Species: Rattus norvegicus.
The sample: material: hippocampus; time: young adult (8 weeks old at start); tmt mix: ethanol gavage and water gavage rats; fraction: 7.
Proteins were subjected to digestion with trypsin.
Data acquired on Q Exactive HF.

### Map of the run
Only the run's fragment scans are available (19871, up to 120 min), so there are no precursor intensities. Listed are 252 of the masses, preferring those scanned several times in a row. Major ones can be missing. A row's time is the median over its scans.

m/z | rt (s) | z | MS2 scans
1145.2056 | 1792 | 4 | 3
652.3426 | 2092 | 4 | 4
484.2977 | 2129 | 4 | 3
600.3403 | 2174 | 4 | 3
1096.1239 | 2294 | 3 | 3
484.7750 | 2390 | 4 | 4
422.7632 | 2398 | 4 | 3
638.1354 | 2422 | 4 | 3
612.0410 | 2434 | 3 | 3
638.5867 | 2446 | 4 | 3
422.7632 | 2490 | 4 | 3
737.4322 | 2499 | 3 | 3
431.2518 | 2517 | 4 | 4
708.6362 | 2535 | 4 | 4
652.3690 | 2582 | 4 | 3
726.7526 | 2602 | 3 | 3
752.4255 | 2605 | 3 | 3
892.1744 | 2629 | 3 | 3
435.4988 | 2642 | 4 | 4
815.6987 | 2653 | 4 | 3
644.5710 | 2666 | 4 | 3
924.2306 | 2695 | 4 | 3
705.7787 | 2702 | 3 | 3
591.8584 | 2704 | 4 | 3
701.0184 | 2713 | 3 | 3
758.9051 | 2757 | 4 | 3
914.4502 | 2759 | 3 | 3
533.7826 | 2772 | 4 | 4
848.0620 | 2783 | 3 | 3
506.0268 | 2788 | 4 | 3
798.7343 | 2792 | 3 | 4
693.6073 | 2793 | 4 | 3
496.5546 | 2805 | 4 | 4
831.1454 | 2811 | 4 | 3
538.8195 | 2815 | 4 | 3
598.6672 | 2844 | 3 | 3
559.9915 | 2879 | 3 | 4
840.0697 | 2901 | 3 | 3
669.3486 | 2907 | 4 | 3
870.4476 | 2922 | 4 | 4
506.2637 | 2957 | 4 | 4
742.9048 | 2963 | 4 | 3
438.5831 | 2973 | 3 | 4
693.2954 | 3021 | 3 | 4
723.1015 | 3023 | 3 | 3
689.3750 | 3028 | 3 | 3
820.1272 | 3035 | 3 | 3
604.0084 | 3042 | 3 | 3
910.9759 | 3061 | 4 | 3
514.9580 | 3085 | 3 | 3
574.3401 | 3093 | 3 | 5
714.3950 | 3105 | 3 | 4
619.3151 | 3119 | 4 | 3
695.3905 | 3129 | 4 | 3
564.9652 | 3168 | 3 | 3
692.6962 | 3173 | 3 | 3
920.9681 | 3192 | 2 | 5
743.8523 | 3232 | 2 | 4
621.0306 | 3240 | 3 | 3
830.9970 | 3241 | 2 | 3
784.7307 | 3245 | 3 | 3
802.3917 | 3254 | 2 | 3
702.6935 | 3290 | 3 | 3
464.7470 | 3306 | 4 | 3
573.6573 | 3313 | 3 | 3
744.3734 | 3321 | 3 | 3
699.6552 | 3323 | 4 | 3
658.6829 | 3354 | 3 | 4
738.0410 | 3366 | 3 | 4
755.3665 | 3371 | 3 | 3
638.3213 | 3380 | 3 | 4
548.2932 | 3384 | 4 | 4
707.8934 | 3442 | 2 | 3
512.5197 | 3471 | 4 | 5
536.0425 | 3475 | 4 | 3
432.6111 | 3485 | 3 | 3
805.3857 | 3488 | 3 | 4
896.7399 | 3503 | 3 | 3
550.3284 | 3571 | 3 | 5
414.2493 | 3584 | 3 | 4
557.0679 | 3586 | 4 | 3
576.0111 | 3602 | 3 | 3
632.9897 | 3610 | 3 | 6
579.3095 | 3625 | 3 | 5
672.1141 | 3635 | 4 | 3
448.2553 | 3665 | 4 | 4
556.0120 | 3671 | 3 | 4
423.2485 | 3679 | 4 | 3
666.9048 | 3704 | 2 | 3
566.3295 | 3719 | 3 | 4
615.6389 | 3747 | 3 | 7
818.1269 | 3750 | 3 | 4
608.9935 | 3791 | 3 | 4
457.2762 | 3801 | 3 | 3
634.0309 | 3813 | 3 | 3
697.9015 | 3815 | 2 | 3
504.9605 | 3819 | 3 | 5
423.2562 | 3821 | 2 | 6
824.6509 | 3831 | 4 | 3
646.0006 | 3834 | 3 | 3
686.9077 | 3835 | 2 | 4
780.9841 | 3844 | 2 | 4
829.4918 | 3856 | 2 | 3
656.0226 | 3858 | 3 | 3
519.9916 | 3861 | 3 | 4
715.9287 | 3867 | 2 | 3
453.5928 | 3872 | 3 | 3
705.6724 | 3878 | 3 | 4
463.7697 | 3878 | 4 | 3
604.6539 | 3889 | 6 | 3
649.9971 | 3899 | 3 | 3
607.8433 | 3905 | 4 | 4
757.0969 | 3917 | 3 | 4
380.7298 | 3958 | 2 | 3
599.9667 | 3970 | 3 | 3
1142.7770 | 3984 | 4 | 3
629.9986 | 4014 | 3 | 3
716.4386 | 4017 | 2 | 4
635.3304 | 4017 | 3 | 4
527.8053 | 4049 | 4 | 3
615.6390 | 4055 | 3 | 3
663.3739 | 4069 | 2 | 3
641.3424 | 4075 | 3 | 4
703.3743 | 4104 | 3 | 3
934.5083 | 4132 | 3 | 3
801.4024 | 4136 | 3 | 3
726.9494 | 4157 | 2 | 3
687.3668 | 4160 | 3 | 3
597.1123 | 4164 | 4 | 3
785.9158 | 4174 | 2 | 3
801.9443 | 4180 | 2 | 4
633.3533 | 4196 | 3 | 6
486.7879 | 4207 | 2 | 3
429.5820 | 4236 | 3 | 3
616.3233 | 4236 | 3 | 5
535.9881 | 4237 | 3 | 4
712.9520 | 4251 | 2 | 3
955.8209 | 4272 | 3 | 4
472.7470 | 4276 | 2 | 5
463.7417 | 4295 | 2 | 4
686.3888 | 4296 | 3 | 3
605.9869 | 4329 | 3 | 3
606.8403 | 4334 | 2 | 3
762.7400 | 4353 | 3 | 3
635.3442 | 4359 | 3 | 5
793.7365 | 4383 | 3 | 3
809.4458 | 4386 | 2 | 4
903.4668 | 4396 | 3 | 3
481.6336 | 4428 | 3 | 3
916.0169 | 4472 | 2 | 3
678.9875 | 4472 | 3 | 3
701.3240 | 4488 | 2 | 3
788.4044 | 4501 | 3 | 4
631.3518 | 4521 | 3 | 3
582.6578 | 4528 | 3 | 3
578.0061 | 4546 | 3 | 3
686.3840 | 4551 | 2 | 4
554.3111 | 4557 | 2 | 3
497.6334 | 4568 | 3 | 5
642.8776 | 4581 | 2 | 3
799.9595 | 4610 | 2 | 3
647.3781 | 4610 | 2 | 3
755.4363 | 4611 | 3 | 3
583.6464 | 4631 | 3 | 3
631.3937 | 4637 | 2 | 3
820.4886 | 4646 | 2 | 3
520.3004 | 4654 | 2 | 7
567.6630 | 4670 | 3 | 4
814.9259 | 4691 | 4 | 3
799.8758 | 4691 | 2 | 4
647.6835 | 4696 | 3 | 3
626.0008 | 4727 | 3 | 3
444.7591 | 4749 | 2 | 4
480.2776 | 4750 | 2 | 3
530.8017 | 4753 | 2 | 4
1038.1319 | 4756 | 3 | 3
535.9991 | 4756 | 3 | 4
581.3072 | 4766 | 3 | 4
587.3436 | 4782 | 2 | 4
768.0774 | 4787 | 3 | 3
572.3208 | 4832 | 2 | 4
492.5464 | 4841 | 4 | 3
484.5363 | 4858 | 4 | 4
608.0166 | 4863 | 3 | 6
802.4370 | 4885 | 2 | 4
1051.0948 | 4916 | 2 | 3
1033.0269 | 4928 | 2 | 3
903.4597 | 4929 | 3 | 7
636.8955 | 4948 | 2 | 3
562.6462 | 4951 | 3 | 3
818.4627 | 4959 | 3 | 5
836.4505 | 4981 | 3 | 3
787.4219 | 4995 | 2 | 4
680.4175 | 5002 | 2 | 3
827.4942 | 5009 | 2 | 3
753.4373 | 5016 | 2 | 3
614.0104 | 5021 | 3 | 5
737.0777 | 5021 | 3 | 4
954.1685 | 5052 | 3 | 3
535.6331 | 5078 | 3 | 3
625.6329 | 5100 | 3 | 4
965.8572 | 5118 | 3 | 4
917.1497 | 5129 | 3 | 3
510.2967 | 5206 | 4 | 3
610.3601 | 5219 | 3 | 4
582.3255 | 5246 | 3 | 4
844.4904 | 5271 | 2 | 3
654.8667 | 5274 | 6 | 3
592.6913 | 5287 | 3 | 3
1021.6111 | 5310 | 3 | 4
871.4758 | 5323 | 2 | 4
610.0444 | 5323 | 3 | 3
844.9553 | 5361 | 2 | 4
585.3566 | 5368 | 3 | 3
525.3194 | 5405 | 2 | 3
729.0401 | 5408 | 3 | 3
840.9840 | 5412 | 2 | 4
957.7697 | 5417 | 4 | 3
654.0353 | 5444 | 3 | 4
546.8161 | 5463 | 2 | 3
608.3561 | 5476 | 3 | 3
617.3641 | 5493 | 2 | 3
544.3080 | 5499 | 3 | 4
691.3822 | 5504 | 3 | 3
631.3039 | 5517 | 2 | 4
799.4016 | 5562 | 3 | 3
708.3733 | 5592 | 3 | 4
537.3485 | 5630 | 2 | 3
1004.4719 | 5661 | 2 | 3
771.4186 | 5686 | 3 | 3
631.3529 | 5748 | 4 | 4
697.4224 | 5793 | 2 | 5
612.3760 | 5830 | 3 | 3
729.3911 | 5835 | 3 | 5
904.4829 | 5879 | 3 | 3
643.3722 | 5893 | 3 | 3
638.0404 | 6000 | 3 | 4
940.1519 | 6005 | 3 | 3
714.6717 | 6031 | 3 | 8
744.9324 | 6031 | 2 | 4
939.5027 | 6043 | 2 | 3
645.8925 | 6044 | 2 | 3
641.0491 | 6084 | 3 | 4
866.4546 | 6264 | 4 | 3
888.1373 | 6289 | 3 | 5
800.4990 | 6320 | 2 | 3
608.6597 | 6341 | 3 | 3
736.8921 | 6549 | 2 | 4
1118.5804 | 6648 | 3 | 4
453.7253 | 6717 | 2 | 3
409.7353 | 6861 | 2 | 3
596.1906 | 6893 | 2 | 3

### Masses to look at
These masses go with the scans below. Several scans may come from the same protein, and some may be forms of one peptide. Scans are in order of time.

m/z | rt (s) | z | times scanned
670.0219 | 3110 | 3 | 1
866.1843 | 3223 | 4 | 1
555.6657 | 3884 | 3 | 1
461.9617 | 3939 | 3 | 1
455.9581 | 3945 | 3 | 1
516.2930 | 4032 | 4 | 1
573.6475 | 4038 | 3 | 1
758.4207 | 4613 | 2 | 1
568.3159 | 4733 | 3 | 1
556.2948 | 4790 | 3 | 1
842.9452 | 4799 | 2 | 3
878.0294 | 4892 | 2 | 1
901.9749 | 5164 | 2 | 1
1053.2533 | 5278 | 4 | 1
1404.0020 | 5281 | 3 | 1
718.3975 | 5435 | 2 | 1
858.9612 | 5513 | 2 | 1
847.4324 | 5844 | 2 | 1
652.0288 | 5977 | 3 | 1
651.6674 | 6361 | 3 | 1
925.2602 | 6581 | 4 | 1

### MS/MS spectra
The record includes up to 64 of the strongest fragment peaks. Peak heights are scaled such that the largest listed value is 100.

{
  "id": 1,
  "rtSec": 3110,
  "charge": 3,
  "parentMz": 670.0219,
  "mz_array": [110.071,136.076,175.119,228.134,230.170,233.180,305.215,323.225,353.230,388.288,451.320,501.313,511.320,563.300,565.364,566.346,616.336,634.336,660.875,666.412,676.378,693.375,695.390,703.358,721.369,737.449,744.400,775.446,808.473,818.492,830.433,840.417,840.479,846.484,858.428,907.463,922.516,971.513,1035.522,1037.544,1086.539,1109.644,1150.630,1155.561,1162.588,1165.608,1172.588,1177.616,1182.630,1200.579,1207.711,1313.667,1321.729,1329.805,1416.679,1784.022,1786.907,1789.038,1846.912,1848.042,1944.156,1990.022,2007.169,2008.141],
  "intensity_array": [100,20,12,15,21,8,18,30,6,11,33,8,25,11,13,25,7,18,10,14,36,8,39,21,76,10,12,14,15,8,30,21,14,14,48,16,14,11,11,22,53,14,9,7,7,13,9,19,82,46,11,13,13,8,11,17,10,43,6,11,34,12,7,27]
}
Ranked matches:
* [+304.2071]-EEASHLDNLEDK[+304.2071] - near certain
Protein: Huntingtin-associated protein 1 (Hap1, P54256)
Fragment ions: immonium H 110.071 | b4+ 721.369 | b7+ 1086.539 | b5+ 858.428 | b8+ 1200.579 | y3+ 695.390 | y1+ 451.320 | a5+ 830.433 | y2+ 566.346 | y6+ 1037.544 | b4-H2O+ 703.358 | b5-H2O+ 840.417 | cleaved tag 305.215 | b3+ 634.336 | int. NL 228.134 | y4+ 808.473 | y5+ 922.516 | b9+ 1313.667 | b6+ 971.513 | b2+ 563.300 | a8+ 1172.588 | y7+ 1150.630 | a4+ 693.375

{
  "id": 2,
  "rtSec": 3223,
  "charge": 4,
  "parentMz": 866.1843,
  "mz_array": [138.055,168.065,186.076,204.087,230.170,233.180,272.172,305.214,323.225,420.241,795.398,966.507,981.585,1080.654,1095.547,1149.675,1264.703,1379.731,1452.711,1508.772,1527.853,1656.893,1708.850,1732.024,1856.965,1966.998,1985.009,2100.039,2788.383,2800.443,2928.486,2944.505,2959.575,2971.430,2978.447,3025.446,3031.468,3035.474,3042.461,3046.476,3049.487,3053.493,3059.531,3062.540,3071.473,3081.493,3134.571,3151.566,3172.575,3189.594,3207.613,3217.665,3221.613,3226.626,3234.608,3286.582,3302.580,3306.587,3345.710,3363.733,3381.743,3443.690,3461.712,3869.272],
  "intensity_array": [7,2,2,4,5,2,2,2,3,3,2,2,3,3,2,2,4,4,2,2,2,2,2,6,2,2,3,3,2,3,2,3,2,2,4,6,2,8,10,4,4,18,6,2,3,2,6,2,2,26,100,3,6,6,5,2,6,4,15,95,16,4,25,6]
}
Ranked matches:
* [+304.2071]-DRDFEDPYSGGSSVSAALSTPTVPGPTPPPR - toss-up
Protein: Src homology 2 domain containing F (Shf, F1M4K0), if the peptide is right
Fragment ions: p+ 3461.712 | y30+ 3042.461 | y30-NH3+ 3025.446 | b27-H2O+ 2978.447 | b1+ 420.241 | y2+ 272.172 | cleaved tag 305.214 | b29-H2O+ 3172.575

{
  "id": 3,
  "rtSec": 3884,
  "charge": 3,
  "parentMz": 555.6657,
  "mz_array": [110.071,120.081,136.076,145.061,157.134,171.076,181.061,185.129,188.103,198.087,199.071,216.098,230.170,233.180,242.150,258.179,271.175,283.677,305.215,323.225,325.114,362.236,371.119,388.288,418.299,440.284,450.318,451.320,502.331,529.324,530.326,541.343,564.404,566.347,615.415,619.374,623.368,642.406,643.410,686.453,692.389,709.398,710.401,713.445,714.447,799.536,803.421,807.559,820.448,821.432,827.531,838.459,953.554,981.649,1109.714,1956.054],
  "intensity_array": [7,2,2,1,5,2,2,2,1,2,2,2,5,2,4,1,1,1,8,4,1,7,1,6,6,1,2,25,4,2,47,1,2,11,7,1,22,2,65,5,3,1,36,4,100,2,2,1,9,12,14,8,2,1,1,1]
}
Ranked matches:
* [+304.2071]-GPALAIQSGDK[+304.2071] - near certain
Protein: RNA-binding protein 14 (Rbm14, M0R9Q1)
Fragment ions: b5+ 714.447 | b4+ 643.410 | b3+ 530.326 | y4+ 710.401 | y1+ 451.320 | y3+ 623.368 | b6+ 827.531 | y5-NH3+ 821.432 | y2+ 566.347 | y5-H2O+ 820.448 | cleaved tag 305.215 | y5+ 838.459 | a4+ 615.415 | b1+ 362.236 | a5+ 686.453 | int. AL-CO 157.134 | int. IQ 242.150 | a3+ 502.331 | y4-H2O+ 692.389 | a6+ 799.536 | int. QS 216.098 | int. AL 185.129 | int. QS-H2O 198.087 | int. QS-CO 188.103 | y2++ 283.677 | int. SG 145.061

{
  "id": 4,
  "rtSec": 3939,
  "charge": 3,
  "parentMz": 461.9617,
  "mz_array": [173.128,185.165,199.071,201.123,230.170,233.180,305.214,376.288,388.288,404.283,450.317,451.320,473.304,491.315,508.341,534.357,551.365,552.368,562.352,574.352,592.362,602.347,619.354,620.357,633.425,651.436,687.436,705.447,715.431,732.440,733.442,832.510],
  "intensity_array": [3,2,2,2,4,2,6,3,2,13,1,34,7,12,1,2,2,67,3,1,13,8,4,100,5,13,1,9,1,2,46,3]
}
Ranked matches:
* [+304.2071]-VSEIVTK[+304.2071] - near certain
Protein: Heat shock 70 kDa protein 4L (Hspa4l, F7F2F3)
Fragment ions: b3+ 620.357 | y2+ 552.368 | b4+ 733.442 | y1+ 451.320 | b1+ 404.283 | y3+ 651.436 | a3+ 592.362 | b2+ 491.315 | a4+ 705.447 | b3-H2O+ 602.347 | b2-H2O+ 473.304 | cleaved tag 305.214 | y3-H2O+ 633.425 | b5+ 832.510 | a1+ 376.288 | int. VT-CO 173.128 | int. VT 201.123 | y2-H2O+ 534.357 | b4-H2O+ 715.431

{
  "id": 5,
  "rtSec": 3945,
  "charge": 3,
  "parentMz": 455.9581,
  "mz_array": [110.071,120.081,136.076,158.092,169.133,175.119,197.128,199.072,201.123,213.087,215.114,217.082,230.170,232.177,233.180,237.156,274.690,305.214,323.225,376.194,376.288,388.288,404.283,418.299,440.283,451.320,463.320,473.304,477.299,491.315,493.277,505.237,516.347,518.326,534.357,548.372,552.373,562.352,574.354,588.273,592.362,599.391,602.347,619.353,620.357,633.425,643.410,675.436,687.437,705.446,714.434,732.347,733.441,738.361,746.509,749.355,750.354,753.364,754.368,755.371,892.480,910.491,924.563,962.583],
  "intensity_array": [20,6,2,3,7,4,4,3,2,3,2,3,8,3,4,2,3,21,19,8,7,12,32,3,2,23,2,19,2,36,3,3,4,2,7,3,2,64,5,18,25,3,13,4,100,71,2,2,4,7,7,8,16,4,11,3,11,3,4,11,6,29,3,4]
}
Compared with scan 4, the neutral mass is about 18.01 Da lighter. Recurring here: that scan's b1+, b2+, b3+, b4+ and y1+. Moved by the same mass: that scan's y2+ to 534.357, y3+ to 633.425.
Ranked matches:
* [+304.2071]-VSEIVT[-18.0106]K[+304.2071] - very likely
Protein: Heat shock 70 kDa protein 4L (Hspa4l, F7F2F3)
Fragment ions: b3+ 620.357 | y3+ 633.425 | b2+ 491.315 | b1+ 404.283 | a3+ 592.362 | y1+ 451.320 | cleaved tag 305.214 | b2-H2O+ 473.304 | b4+ 733.441 | b3-H2O+ 602.347 | y4+ 746.509 | a4+ 705.446 | a1+ 376.288 | y2+ 534.357 | y2-H2O+ 516.347 | y6+ 962.583 | int. SE 217.082 | int. SE-H2O 199.072 | a2+ 463.320

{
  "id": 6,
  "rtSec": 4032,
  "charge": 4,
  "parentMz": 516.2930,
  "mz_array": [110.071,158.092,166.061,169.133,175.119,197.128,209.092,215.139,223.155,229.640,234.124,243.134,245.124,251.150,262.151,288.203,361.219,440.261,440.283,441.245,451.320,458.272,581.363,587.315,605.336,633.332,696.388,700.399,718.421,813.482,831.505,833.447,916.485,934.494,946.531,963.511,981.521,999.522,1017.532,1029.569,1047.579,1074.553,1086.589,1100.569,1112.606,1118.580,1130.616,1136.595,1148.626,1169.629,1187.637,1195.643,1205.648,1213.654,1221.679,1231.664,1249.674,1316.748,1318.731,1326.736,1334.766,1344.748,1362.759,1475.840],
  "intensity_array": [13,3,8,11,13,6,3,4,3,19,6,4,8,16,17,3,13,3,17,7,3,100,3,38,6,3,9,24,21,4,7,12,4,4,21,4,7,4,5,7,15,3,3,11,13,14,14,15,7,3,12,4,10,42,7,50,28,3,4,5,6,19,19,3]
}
Ranked matches:
* [+304.2071]-IHYLDTTTLIEPVSR - near certain
Protein: Adapter molecule crk (Crk, Q63768)
Fragment ions: y4+ 458.272 | y11+ 1231.664 | y5+ 587.315 | b8+ 1249.674 | y6+ 700.399 | b5+ 946.531 | b3+ 718.421 | b9+ 1362.759 | y12+ 1344.748 | y4++ 229.640 | y2+ 262.151 | b6+ 1047.579 | b7-H2O+ 1130.616 | immonium H 110.071 | y3+ 361.219 | y1+ 175.119 | int. PV-CO 169.133 | y2-NH3+ 245.124 | b6-H2O+ 1029.569 | a8+ 1221.679 | b4+ 831.505 | b7+ 1148.626 | y4-NH3+ 441.245 | int. PV 197.128 | a9+ 1334.766 | y12-H2O+ 1326.736 | int. TL 215.139 | y7+ 813.482 | int. IE 243.134 | y1-NH3+ 158.092 | y4-H2O+ 440.261 | b10+ 1475.840

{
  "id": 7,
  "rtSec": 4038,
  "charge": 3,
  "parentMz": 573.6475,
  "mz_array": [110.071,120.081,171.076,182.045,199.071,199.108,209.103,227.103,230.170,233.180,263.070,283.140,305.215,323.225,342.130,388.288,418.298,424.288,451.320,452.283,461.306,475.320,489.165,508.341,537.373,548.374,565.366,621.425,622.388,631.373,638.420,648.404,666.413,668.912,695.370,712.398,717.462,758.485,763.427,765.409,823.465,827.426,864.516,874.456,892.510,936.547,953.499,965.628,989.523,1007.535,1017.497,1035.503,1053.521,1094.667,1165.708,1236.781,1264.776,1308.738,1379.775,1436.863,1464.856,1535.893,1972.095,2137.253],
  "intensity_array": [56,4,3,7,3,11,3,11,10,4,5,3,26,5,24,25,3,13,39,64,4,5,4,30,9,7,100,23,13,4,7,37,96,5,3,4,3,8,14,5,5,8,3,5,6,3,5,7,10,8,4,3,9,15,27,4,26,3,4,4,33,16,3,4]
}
Ranked matches:
* [+304.2071]-FITPEDM[+15.9949]NK[+304.2071] - near certain
Protein: Heat shock 70 kDa protein 4L (Hspa4l, F7F2F3)
Fragment ions: b2+ 565.366 | b3+ 666.413 | b1+ 452.283 | y1+ 451.320 | b3-H2O+ 648.404 | cleaved tag 305.215 | int. PED 342.130 | y4-CH4SO+ 763.427 | a1+ 424.288 | int. TP 199.108 | int. PE 227.103 | b6-H2O+ 989.523 | a2+ 537.373 | y6+ 1053.521 | y4+ 827.426 | b6+ 1007.535 | a3+ 638.420 | b5+ 892.510 | int. DM[+15.9949] 263.070 | immonium F 120.081 | y3+ 712.398 | int. PEDM[+15.9949] 489.165 | a5+ 864.516 | y6-H2O+ 1035.503 | y3-NH3+ 695.370

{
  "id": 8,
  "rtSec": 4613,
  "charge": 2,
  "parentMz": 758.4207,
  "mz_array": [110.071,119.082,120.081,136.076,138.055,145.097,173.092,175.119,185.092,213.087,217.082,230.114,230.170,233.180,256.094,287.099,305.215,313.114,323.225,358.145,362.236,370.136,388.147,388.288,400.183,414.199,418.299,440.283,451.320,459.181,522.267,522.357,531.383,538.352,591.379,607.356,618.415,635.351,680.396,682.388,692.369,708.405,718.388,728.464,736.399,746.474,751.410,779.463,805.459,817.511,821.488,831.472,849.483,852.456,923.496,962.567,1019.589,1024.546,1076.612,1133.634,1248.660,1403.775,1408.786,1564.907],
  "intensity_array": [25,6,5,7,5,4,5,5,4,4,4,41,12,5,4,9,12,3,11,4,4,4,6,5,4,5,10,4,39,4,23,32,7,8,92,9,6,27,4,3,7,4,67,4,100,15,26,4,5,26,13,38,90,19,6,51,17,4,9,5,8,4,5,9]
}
Ranked matches:
* [+304.2071]-ILSQAPSTPSPN - likely
Protein: Cadherin-2 (Cdh2, Q9Z1Y3), if the peptide is right
Fragment ions: y2+ 230.114 | b5+ 817.511 | b4+ 746.474 | cleaved tag 305.215 | b1+ 418.299 | b2+ 531.383 | b3+ 618.415 | y4+ 414.199 | y2-NH3+ 213.087 | b4-H2O+ 728.464

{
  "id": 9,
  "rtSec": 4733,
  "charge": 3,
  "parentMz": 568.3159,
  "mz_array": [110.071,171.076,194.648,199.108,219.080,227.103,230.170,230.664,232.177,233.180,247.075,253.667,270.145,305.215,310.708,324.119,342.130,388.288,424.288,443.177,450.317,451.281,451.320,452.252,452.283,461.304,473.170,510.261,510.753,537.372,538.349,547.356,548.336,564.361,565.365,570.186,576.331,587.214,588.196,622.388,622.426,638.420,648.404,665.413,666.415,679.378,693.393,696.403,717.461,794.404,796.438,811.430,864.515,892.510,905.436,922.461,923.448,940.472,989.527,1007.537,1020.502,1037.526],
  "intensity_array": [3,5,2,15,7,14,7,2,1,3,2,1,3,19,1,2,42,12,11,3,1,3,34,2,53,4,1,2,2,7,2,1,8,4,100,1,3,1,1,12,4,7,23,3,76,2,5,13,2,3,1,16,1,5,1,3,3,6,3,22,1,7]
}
Relative to scan 7, the neutral mass is about 15.99 Da lighter. Shared peaks include scan 7's b1+, b2+, b3+, b5+, b6+ and y1+. Moved by the same mass: scan 7's y3+ to 696.403, y4+ to 811.430, y6+ to 1037.526.
Ranked matches:
* [+304.2071]-FITPEDMNK[+304.2071] - near certain
Protein: Heat shock 70 kDa protein 4L (Hspa4l, F7F2F3)
Fragment ions: b2+ 565.365 | b3+ 666.415 | b1+ 452.283 | int. PED 342.130 | y1+ 451.320 | b3-H2O+ 648.404 | b6+ 1007.537 | cleaved tag 305.215 | y4+ 811.430 | int. TP 199.108 | int. PE 227.103 | y3+ 696.403 | a1+ 424.288 | y2-NH3+ 548.336 | a2+ 537.372 | a3+ 638.420 | int. DM-CO 219.080 | y6+ 1037.526 | y5+ 940.472 | b5+ 892.510 | y4-NH3+ 794.404 | y5-NH3+ 923.448 | y5-H2O+ 922.461 | int. TPED 443.177 | b6-H2O+ 989.527 | y3-NH3+ 679.378 | int. DM 247.075 | int. PED-H2O 324.119 | y6-H2O++ 510.261 | y6-NH3++ 510.753 | a5+ 864.515 | int. PEDM 473.170 | b2-H2O+ 547.356 | y6-NH3+ 1020.502 | int. PEDMN 587.214

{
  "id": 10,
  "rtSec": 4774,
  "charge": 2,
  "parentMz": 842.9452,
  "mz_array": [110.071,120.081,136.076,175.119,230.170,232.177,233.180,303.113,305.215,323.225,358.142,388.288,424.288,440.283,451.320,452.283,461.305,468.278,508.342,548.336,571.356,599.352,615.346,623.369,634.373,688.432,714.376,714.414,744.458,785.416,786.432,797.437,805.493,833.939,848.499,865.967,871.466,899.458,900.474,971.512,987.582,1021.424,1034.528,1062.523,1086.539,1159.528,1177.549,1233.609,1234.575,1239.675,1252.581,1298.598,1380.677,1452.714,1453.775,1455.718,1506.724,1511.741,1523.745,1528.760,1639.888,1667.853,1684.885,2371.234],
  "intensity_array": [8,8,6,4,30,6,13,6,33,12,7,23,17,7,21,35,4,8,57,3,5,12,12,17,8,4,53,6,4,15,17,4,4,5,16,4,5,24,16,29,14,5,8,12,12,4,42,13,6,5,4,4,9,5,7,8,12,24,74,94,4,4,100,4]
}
Ranked matches:
* [+304.2071]-FFDANYDGK[+304.2071] - near certain
Protein: Microtubule-associated protein RP/EB family member 3 (Mapre3, Q5XIT1) (or a close relative)
Fragment ions: p+ 1684.885 | y2+ 508.342 | b3+ 714.376 | b7+ 1177.549 | b1+ 452.283 | cleaved tag 305.215 | y6+ 971.512 | b5+ 899.458 | y1+ 451.320 | y4+ 786.432 | a1+ 424.288 | y3+ 623.369 | y5+ 900.474 | b4+ 785.416 | y8+ 1233.609 | y7+ 1086.539 | b6+ 1062.523 | b2+ 599.352 | immonium F 120.081 | a6+ 1034.528 | immonium Y 136.076 | b8+ 1234.575 | a5+ 871.466 | p-H2O++ 833.939 | a2+ 571.356 | b7-H2O+ 1159.528

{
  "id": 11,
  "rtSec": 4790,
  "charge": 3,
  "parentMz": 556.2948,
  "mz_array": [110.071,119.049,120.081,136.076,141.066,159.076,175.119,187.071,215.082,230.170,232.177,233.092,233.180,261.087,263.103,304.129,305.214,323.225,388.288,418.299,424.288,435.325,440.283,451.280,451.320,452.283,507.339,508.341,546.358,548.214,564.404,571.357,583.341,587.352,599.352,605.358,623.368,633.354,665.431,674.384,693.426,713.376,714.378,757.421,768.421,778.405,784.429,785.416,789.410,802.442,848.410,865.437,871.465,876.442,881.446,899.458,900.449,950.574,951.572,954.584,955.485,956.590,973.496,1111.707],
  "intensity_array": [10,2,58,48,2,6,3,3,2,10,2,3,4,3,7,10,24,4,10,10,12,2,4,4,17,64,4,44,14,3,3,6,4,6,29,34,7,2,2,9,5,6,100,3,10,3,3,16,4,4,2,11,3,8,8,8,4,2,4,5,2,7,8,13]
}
Compared with scan 10, this peptide measures about 18.01 Da lighter. Recurring here: scan 10's b1+, b2+, b3+, b4+, b5+, y1+ and y2+. Shifted by that mass: scan 10's y3+ to 605.358, y4+ to 768.421.
Ranked matches:
* [+304.2071]-FFDANYD[-18.0106]GK[+304.2071] - very likely
Protein: Microtubule-associated protein RP/EB family member 3 (Mapre3, Q5XIT1) (or a close relative)
Fragment ions: b3+ 714.378 | b1+ 452.283 | immonium F 120.081 | immonium Y 136.076 | y2+ 508.341 | y3+ 605.358 | b2+ 599.352 | cleaved tag 305.214 | y1+ 451.320 | b4+ 785.416 | a1+ 424.288 | y5-NH3+ 865.437 | y4+ 768.421 | b5+ 899.458 | b5-H2O+ 881.446 | int. FD 263.103 | int. DA-CO 159.076 | a2+ 571.357 | y3-H2O+ 587.352 | int. DA 187.071 | a5+ 871.465 | int. YD[-18.0106] 261.087 | a4+ 757.421 | int. YD[-18.0106]-CO 233.092

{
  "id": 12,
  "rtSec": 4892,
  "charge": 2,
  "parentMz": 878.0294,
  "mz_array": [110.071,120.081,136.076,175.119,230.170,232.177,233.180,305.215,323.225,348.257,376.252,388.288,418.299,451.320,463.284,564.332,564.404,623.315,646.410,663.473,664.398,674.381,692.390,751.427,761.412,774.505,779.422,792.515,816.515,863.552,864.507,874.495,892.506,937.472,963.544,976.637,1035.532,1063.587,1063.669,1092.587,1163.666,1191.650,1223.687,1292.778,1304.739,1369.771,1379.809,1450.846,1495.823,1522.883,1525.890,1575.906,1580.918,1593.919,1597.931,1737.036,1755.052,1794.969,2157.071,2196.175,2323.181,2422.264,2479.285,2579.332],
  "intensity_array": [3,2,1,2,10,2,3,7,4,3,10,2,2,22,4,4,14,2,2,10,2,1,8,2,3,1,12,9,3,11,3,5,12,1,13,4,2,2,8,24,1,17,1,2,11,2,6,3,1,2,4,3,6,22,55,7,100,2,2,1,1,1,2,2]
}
Ranked matches:
* [+304.2071]-ASTQSLAEVLK[+304.2071] - near certain
Protein: All-trans-retinol 13,14-reductase (Retsat, Q8VHE9)
Fragment ions: p+ 1755.052 | b8+ 1092.587 | y1+ 451.320 | b9+ 1191.650 | y2+ 564.404 | b7+ 963.544 | b6+ 892.506 | b5+ 779.422 | y5+ 863.552 | b10+ 1304.739 | y3+ 663.473 | b1+ 376.252 | y4+ 792.515 | b4+ 692.390 | y7+ 1063.669 | cleaved tag 305.215 | y10+ 1379.809 | b6-H2O+ 874.495 | y6+ 976.637 | b2+ 463.284 | b3+ 564.332 | a1+ 348.257 | b5-H2O+ 761.412 | a6+ 864.507 | y9+ 1292.778 | a5+ 751.427 | a4+ 664.398 | a9+ 1163.666 | b4-H2O+ 674.381 | y4-H2O+ 774.505

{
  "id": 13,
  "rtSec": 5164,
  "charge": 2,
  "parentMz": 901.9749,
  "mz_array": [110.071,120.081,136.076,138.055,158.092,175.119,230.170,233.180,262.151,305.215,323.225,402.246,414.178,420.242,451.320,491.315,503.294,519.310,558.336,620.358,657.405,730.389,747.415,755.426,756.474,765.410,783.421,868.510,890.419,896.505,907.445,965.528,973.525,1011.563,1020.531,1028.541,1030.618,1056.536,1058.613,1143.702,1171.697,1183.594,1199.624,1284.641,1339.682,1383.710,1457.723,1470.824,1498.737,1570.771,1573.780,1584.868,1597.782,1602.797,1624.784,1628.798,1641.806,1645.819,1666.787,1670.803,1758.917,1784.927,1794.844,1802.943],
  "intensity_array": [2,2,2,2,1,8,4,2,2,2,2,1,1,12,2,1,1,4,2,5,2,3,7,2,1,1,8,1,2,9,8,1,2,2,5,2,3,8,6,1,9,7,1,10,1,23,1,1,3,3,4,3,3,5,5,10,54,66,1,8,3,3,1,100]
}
Ranked matches:
* [+304.2071]-DVTYIC[+57.0215]PFTGAVR - near certain
Protein: Phosphatidylinositol-3,5-bisphosphate 3-phosphatase MTMR2 (Mtmr2, A6JN73)
Fragment ions: p+ 1802.943 | y12+ 1383.710 | b1+ 420.242 | y11+ 1284.641 | b5+ 896.505 | b6+ 1056.536 | b4+ 783.421 | y8+ 907.445 | y1+ 175.119 | y7+ 747.415 | y10+ 1183.594 | y9+ 1020.531 | b3+ 620.358 | b2+ 519.310 | y7-NH3+ 730.389 | y8-NH3+ 890.419 | cleaved tag 305.215 | a4+ 755.426 | a6+ 1028.541 | immonium F 120.081 | immonium Y 136.076 | y4+ 402.246 | b4-H2O+ 765.410 | a2+ 491.315 | y5+ 503.294 | a5+ 868.510 | y1-NH3+ 158.092

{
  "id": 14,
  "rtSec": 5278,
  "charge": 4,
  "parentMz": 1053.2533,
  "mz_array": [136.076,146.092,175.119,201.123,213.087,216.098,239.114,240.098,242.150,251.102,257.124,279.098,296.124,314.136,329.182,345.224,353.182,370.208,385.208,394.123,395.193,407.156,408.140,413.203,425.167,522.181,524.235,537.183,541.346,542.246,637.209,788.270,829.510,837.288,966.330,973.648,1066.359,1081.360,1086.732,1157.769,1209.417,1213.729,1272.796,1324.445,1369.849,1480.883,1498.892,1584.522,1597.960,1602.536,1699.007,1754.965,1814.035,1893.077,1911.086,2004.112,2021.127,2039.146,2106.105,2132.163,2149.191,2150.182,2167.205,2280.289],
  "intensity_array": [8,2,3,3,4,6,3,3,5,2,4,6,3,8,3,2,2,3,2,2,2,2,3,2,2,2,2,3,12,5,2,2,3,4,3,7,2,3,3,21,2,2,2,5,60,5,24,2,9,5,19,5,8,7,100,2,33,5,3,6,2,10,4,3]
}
Ranked matches:
* YDEEGGGEEDQDYDLSQLQQPDTVEPDAIK[+304.2071]PVGIR - near certain
Protein: Cadherin-2 (Cdh2, Q9Z1Y3)
Fragment ions: y15+ 1911.086 | y10+ 1369.849 | y16-H2O+ 2021.127 | y11+ 1498.892 | y8+ 1157.769 | y13+ 1699.007 | y5+ 541.346 | y17-NH3+ 2150.182 | y12+ 1597.960 | immonium Y 136.076 | y14+ 1814.035 | int. PDT 314.136 | y15-H2O+ 1893.077 | y6+ 973.648 | b2+ 279.098 | int. SQ 216.098 | y16+ 2039.146 | int. PDTVE 542.246 | b14+ 1602.536 | y11-H2O+ 1480.883 | int. QL 242.150 | b12+ 1324.445 | y17+ 2167.205 | int. PD 213.087 | int. QQ 257.124 | b8+ 837.288 | b3+ 408.140 | int. QLQ 370.208 | b4+ 537.183 | int. PDT-H2O 296.124 | y1+ 175.119 | b9+ 966.330 | int. LS 201.123 | int. LSQ 329.182 | y7+ 1086.732 | y18+ 2280.289 | b10+ 1081.360 | int. PDAIK[+304.2071] 829.510 | int. PDTV 413.203 | b14-H2O+ 1584.522 | int. QDY 407.156 | y9+ 1272.796 | a2+ 251.102 | y17-H2O+ 2149.191 | int. DYD 394.123 | y3+ 345.224 | b11+ 1209.417 | int. DQDY 522.181

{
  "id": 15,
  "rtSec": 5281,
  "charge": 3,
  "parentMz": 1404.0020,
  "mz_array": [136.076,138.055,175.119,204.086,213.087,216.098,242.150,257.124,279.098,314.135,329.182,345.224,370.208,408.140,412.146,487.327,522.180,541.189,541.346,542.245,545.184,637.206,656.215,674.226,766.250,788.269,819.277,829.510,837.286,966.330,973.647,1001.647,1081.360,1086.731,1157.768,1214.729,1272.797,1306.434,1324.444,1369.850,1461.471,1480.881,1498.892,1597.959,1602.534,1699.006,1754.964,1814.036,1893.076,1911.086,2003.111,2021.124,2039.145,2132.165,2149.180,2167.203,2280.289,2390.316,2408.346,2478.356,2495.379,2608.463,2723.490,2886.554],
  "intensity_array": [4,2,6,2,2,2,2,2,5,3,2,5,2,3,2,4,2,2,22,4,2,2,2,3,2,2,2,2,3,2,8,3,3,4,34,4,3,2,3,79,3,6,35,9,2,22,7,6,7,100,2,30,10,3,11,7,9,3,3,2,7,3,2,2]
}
The same neutral mass as scan 14, at another charge and at about the same time. The peaks in common include scan 14's y11+, y12+, y13+, y14+, y15+, y16+, y17+ and y18+.
Ranked matches:
* YDEEGGGEEDQDYDLSQLQQPDTVEPDAIK[+304.2071]PVGIR - near certain
Protein: Cadherin-2 (Cdh2, Q9Z1Y3)
Fragment ions: y15+ 1911.086 | y10+ 1369.850 | y11+ 1498.892 | y8+ 1157.768 | y16-H2O+ 2021.124 | y13+ 1699.006 | y5+ 541.346 | y17-H2O+ 2149.180 | y16+ 2039.145 | y12+ 1597.959 | y18+ 2280.289 | y6+ 973.647 | y15-H2O+ 1893.076 | y17+ 2167.203 | y20+ 2495.379 | y1+ 175.119 | y14+ 1814.036 | y11-H2O+ 1480.881 | b2+ 279.098 | y3+ 345.224 | immonium Y 136.076 | y7+ 1086.731 | int. PDTVE 542.245 | y6++ 487.327 | int. PDT 314.135 | y19+ 2408.346 | b3+ 408.140 | y19-H2O+ 2390.316 | y21+ 2608.463 | y9+ 1272.797 | b8+ 837.286 | b12+ 1324.444 | b10+ 1081.360 | int. QL 242.150 | int. SQ 216.098 | int. PDAIK[+304.2071] 829.510 | b9+ 966.330 | int. QQ 257.124 | y20-NH3+ 2478.356 | int. DQDY 522.180 | int. QLQ 370.208 | int. LSQ 329.182 | y22+ 2723.490 | int. PD 213.087 | b12-H2O+ 1306.434 | b14+ 1602.534 | y23+ 2886.554 | b8-H2O+ 819.277

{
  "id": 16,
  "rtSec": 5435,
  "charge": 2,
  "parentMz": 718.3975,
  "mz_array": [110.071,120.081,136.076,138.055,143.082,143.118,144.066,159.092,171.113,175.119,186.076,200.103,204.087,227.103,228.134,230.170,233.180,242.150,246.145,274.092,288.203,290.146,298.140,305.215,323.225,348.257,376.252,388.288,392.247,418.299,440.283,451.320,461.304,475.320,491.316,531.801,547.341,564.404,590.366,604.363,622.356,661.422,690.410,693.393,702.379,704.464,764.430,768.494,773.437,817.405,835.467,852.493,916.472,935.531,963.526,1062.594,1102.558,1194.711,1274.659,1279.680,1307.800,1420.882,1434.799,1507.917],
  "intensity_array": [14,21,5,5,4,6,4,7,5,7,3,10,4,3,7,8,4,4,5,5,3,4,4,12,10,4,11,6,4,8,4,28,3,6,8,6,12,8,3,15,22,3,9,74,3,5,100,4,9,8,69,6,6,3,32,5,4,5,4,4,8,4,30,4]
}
Ranked matches:
* [+304.2071]-SVMAAAQVAGLN - near certain
Protein: Heat shock 70 kDa protein 4L (Hspa4l, F7F2F3)
Fragment ions: b5+ 764.430 | b4+ 693.393 | b6+ 835.467 | b7+ 963.526 | b3+ 622.356 | cleaved tag 305.215 | int. AQ 200.103 | b2+ 491.316 | y2-H2O+ 228.134 | int. VA-CO 143.118 | int. VA 171.113 | y2+ 246.145 | b8+ 1062.594 | b1+ 392.247 | int. AA 143.082 | int. AGL 242.150 | a7+ 935.531

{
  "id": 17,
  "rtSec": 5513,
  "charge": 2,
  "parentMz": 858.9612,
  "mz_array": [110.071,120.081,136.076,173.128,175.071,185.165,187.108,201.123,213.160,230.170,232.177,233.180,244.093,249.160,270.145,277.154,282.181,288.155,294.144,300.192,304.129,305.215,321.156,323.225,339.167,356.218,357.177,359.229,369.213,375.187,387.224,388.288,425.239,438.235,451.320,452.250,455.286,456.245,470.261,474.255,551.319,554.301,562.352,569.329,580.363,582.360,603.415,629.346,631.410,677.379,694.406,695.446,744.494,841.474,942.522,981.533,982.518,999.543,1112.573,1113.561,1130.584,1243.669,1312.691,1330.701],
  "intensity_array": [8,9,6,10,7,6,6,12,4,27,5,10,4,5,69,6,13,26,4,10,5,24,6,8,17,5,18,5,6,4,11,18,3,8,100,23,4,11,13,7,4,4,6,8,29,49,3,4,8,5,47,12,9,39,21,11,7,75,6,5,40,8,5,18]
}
Ranked matches:
* SSLVSLMGTFNEK[+304.2071] - near certain
Protein: Cytochrome P450, family 46, subfamily a, polypeptide 1 (Cyp46a1, A0ABK0LFA2)
Fragment ions: y1+ 451.320 | y6+ 999.543 | b3-H2O+ 270.145 | y3+ 694.406 | y7+ 1130.584 | y4+ 841.474 | y2+ 580.363 | b3+ 288.155 | cleaved tag 305.215 | y5+ 942.522 | y9+ 1330.701 | int. SLV-H2O 282.181 | int. SL 201.123 | b5-H2O+ 456.245 | y6-H2O+ 981.533 | b4+ 387.224 | int. SL-CO 173.128 | int. SLV 300.192 | immonium F 120.081 | y8+ 1243.669 | b6-H2O+ 569.329 | y6-NH3+ 982.518 | b5+ 474.255 | b2+ 175.071 | int. VS 187.108 | y7-H2O+ 1112.573 | y2-H2O+ 562.352 | int. LV-CO 185.165 | b4-H2O+ 369.213 | y3-NH3+ 677.379 | a4+ 359.229 | y7-NH3+ 1113.561 | y9-H2O+ 1312.691 | int. LV 213.160 | int. NE 244.093

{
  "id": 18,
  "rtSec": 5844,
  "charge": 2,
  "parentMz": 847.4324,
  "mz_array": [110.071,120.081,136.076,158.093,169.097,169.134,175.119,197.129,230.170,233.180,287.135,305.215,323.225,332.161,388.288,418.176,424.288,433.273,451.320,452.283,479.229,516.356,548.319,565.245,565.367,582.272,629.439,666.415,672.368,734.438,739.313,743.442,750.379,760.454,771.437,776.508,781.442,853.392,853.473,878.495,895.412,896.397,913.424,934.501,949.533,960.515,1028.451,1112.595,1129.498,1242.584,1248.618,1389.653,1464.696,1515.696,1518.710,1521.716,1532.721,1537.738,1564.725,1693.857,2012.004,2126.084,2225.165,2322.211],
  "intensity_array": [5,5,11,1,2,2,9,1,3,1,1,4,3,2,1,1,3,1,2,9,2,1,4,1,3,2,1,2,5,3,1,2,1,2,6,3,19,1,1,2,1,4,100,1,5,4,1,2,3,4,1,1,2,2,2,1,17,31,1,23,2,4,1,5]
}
Ranked matches:
* [+304.2071]-FITDPAYFMER - near certain
Protein: Huntingtin-associated protein 1 (Hap1, P54256)
Fragment ions: y7+ 913.424 | p+ 1693.857 | b4+ 781.442 | immonium Y 136.076 | b1+ 452.283 | y1+ 175.119 | b6+ 949.533 | immonium F 120.081 | y7-NH3+ 896.397 | cleaved tag 305.215 | y10+ 1242.584 | b2+ 565.367 | a1+ 424.288 | y9+ 1129.498 | int. PAY 332.161 | int. PAYF 479.229 | y4+ 582.272 | b7+ 1112.595 | int. PA 169.097 | b3+ 666.415 | b5+ 878.495 | int. PAYFME 739.313 | y3-NH3+ 418.176 | y8+ 1028.451 | y7-H2O+ 895.412 | y2-NH3+ 287.135 | y1-NH3+ 158.093

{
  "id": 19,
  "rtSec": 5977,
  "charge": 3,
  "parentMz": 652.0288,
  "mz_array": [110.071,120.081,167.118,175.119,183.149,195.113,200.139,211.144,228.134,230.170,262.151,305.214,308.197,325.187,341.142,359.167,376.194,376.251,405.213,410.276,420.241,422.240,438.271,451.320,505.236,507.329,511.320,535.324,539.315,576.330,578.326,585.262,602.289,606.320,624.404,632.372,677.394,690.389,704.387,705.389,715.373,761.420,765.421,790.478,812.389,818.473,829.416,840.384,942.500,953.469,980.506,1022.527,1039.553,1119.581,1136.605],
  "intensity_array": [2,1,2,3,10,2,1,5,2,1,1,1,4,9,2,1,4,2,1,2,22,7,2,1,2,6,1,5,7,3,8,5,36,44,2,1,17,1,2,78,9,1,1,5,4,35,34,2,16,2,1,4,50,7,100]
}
Ranked matches:
* [+304.2071]-DWVIPPINLPENSR - near certain
Protein: Cadherin-2 (Cdh2, Q9Z1Y3)
Fragment ions: y10+ 1136.605 | b3+ 705.389 | y9+ 1039.553 | b2+ 606.320 | y5+ 602.289 | b4+ 818.473 | y7+ 829.416 | b1+ 420.241 | a3+ 677.394 | y8+ 942.500 | int. IP-CO 183.149 | y6+ 715.373 | int. PIN 325.187 | a2+ 578.326 | int. PPIN 422.240 | y10-NH3+ 1119.581 | y5-NH3+ 585.262 | int. PPINL 535.324 | int. IP 211.144 | a4+ 790.478 | y7-NH3+ 812.389 | y3+ 376.194 | int. IPP 308.197 | y9-NH3+ 1022.527 | y1+ 175.119 | int. PINL 438.271 | int. PP 195.113 | int. PEN 341.142 | int. IN 228.134 | int. PP-CO 167.118 | y4+ 505.236 | y3-NH3+ 359.167 | cleaved tag 305.214 | int. IN-CO 200.139 | y2+ 262.151 | int. PPINLP 632.372

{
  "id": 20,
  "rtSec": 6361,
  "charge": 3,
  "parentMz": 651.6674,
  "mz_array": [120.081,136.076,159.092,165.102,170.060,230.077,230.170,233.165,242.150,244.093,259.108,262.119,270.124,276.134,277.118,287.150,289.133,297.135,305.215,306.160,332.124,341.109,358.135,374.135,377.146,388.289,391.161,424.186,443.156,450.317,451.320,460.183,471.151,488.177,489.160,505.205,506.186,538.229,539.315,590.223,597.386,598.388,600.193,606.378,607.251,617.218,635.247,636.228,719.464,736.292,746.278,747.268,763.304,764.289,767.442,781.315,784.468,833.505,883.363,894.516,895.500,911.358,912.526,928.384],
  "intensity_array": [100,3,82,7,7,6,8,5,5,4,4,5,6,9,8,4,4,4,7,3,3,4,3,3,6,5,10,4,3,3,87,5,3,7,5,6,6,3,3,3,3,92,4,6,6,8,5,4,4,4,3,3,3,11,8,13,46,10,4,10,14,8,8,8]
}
Ranked matches:
* FQDNFEFIQWFK[+304.2071] - near certain
Protein: Microtubule-associated protein RP/EB family member 3 (Mapre3, Q5XIT1)
Fragment ions: immonium F 120.081 | y2+ 598.388 | y1+ 451.320 | immonium W 159.092 | y3+ 784.468 | y4-NH3+ 895.500 | b6+ 781.315 | b6-NH3+ 764.289 | b3+ 391.161 | y4-H2O+ 894.516 | b2+ 276.134 | b7+ 928.384 | int. FE 277.118 | y4+ 912.526 | y3-NH3+ 767.442 | b7-NH3+ 911.358 | b4-NH3+ 488.177 | cleaved tag 305.215 | int. DNF 377.146 | int. DNFE 506.186 | b4+ 505.205 | int. DN 230.077 | int. IQ 242.150 | b5-NH3+ 635.247 | int. NF 262.119 | b2-NH3+ 259.108 | int. FEF 424.186 | int. QD 244.093 | int. NFEF 538.229 | b6-H2O+ 763.304 | b3-NH3+ 374.135 | int. QDN 358.135

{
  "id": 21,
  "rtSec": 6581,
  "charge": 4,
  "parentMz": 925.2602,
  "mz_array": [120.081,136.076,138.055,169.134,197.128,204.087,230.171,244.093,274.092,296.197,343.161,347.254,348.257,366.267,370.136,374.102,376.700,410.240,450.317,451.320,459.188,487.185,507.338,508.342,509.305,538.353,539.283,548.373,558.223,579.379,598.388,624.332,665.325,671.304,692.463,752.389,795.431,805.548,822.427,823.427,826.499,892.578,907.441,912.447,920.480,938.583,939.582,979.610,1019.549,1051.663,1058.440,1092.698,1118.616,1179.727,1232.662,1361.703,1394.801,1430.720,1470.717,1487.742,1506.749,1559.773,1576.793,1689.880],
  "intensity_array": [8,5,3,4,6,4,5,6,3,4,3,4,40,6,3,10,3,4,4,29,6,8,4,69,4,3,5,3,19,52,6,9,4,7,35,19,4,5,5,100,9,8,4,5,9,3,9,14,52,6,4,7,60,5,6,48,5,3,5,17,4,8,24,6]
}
Ranked matches:
* [+304.2071]-GFDQAPVVNESGAILGMVTLGNMLSSLLAGK[+304.2071] - near certain
Protein: Cystathionine beta-synthase (Cbs, P32232)
Fragment ions: b5+ 823.427 | y2+ 508.342 | b8+ 1118.616 | b7+ 1019.549 | y3+ 579.379 | b10+ 1361.703 | y4+ 692.463 | y1+ 451.320 | b13+ 1576.793 | b4+ 752.389 | b12-H2O+ 1487.742 | y7+ 979.610 | b6+ 920.480 | b3+ 624.332 | b13-NH3+ 1559.773 | immonium F 120.081 | y6+ 892.578 | y8+ 1092.698 | int. DQ 244.093 | b9+ 1232.662 | int. PV 197.128 | b14+ 1689.880 | y11+ 1394.801 | y5+ 805.548 | int. PVVNE 539.283 | int. PVV 296.197 | int. PV-CO 169.134 | a5+ 795.431 | b2+ 509.305 | int. PVVN 410.240 | b11-H2O+ 1430.720 | int. VNE 343.161

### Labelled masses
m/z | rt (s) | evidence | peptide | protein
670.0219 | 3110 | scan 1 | [+304.2071]-EEASHLDNLEDK[+304.2071] | Hap1
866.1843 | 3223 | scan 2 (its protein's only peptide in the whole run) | [+304.2071]-DRDFEDPYSGGSSVSAALSTPTVPGPTPPPR (uncertain) | Shf, if the peptide is right (rests on one peptide)
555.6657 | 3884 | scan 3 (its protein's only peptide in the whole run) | [+304.2071]-GPALAIQSGDK[+304.2071] | Rbm14 (rests on one peptide)
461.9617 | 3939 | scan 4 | [+304.2071]-VSEIVTK[+304.2071] | Hspa4l
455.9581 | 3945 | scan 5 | [+304.2071]-VSEIVT[-18.0106]K[+304.2071] | Hspa4l
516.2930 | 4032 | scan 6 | [+304.2071]-IHYLDTTTLIEPVSR | Crk
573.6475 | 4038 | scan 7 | [+304.2071]-FITPEDM[+15.9949]NK[+304.2071] | Hspa4l
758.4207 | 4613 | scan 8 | [+304.2071]-ILSQAPSTPSPN (uncertain) | Cdh2, if the peptide is right
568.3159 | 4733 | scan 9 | [+304.2071]-FITPEDMNK[+304.2071] | Hspa4l
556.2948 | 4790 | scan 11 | [+304.2071]-FFDANYD[-18.0106]GK[+304.2071] | Mapre3 (or a close relative)
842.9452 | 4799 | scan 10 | [+304.2071]-FFDANYDGK[+304.2071] | Mapre3 (or a close relative)
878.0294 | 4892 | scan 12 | [+304.2071]-ASTQSLAEVLK[+304.2071] | Retsat
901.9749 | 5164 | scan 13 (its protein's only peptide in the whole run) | [+304.2071]-DVTYIC[+57.0215]PFTGAVR | Mtmr2 (rests on one peptide)
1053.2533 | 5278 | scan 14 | YDEEGGGEEDQDYDLSQLQQPDTVEPDAIK[+304.2071]PVGIR | Cdh2
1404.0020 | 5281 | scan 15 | YDEEGGGEEDQDYDLSQLQQPDTVEPDAIK[+304.2071]PVGIR | Cdh2
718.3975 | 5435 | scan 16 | [+304.2071]-SVMAAAQVAGLN | Hspa4l
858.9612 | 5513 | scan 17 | SSLVSLMGTFNEK[+304.2071] | Cyp46a1
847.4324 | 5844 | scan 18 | [+304.2071]-FITDPAYFMER | Hap1
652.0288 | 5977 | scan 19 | [+304.2071]-DWVIPPINLPENSR | Cdh2
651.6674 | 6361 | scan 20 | FQDNFEFIQWFK[+304.2071] | Mapre3
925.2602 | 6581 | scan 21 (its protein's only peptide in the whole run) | [+304.2071]-GFDQAPVVNESGAILGMVTLGNMLSSLLAGK[+304.2071] | Cbs (rests on one peptide)

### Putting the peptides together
- Scans 1 and 18: 2 peptides of Huntingtin-associated protein 1 (Hap1, P54256). These scans cover residues 287-298 and 441-451 of its 629 residues.
- Scans 4, 5, 7, 9 and 16: 3 peptides of Heat shock 70 kDa protein 4L (Hspa4l, F7F2F3). These scans cover residues 334-345, 821-829 and 947-953 of its 1017 residues.
- Scans 10, 11 and 20: 2 peptides of Microtubule-associated protein RP/EB family member 3 (Mapre3, Q5XIT1). These scans cover residues 101-112 and 114-122 of its 281 residues. 1 of the peptides could also come from a close relative.
- Scans 14, 15 and 19: 2 peptides of Cadherin-2 (Cdh2, Q9Z1Y3). These scans cover residues 160-173 and 773-807 of its 906 residues. Scan 8 may belong here too.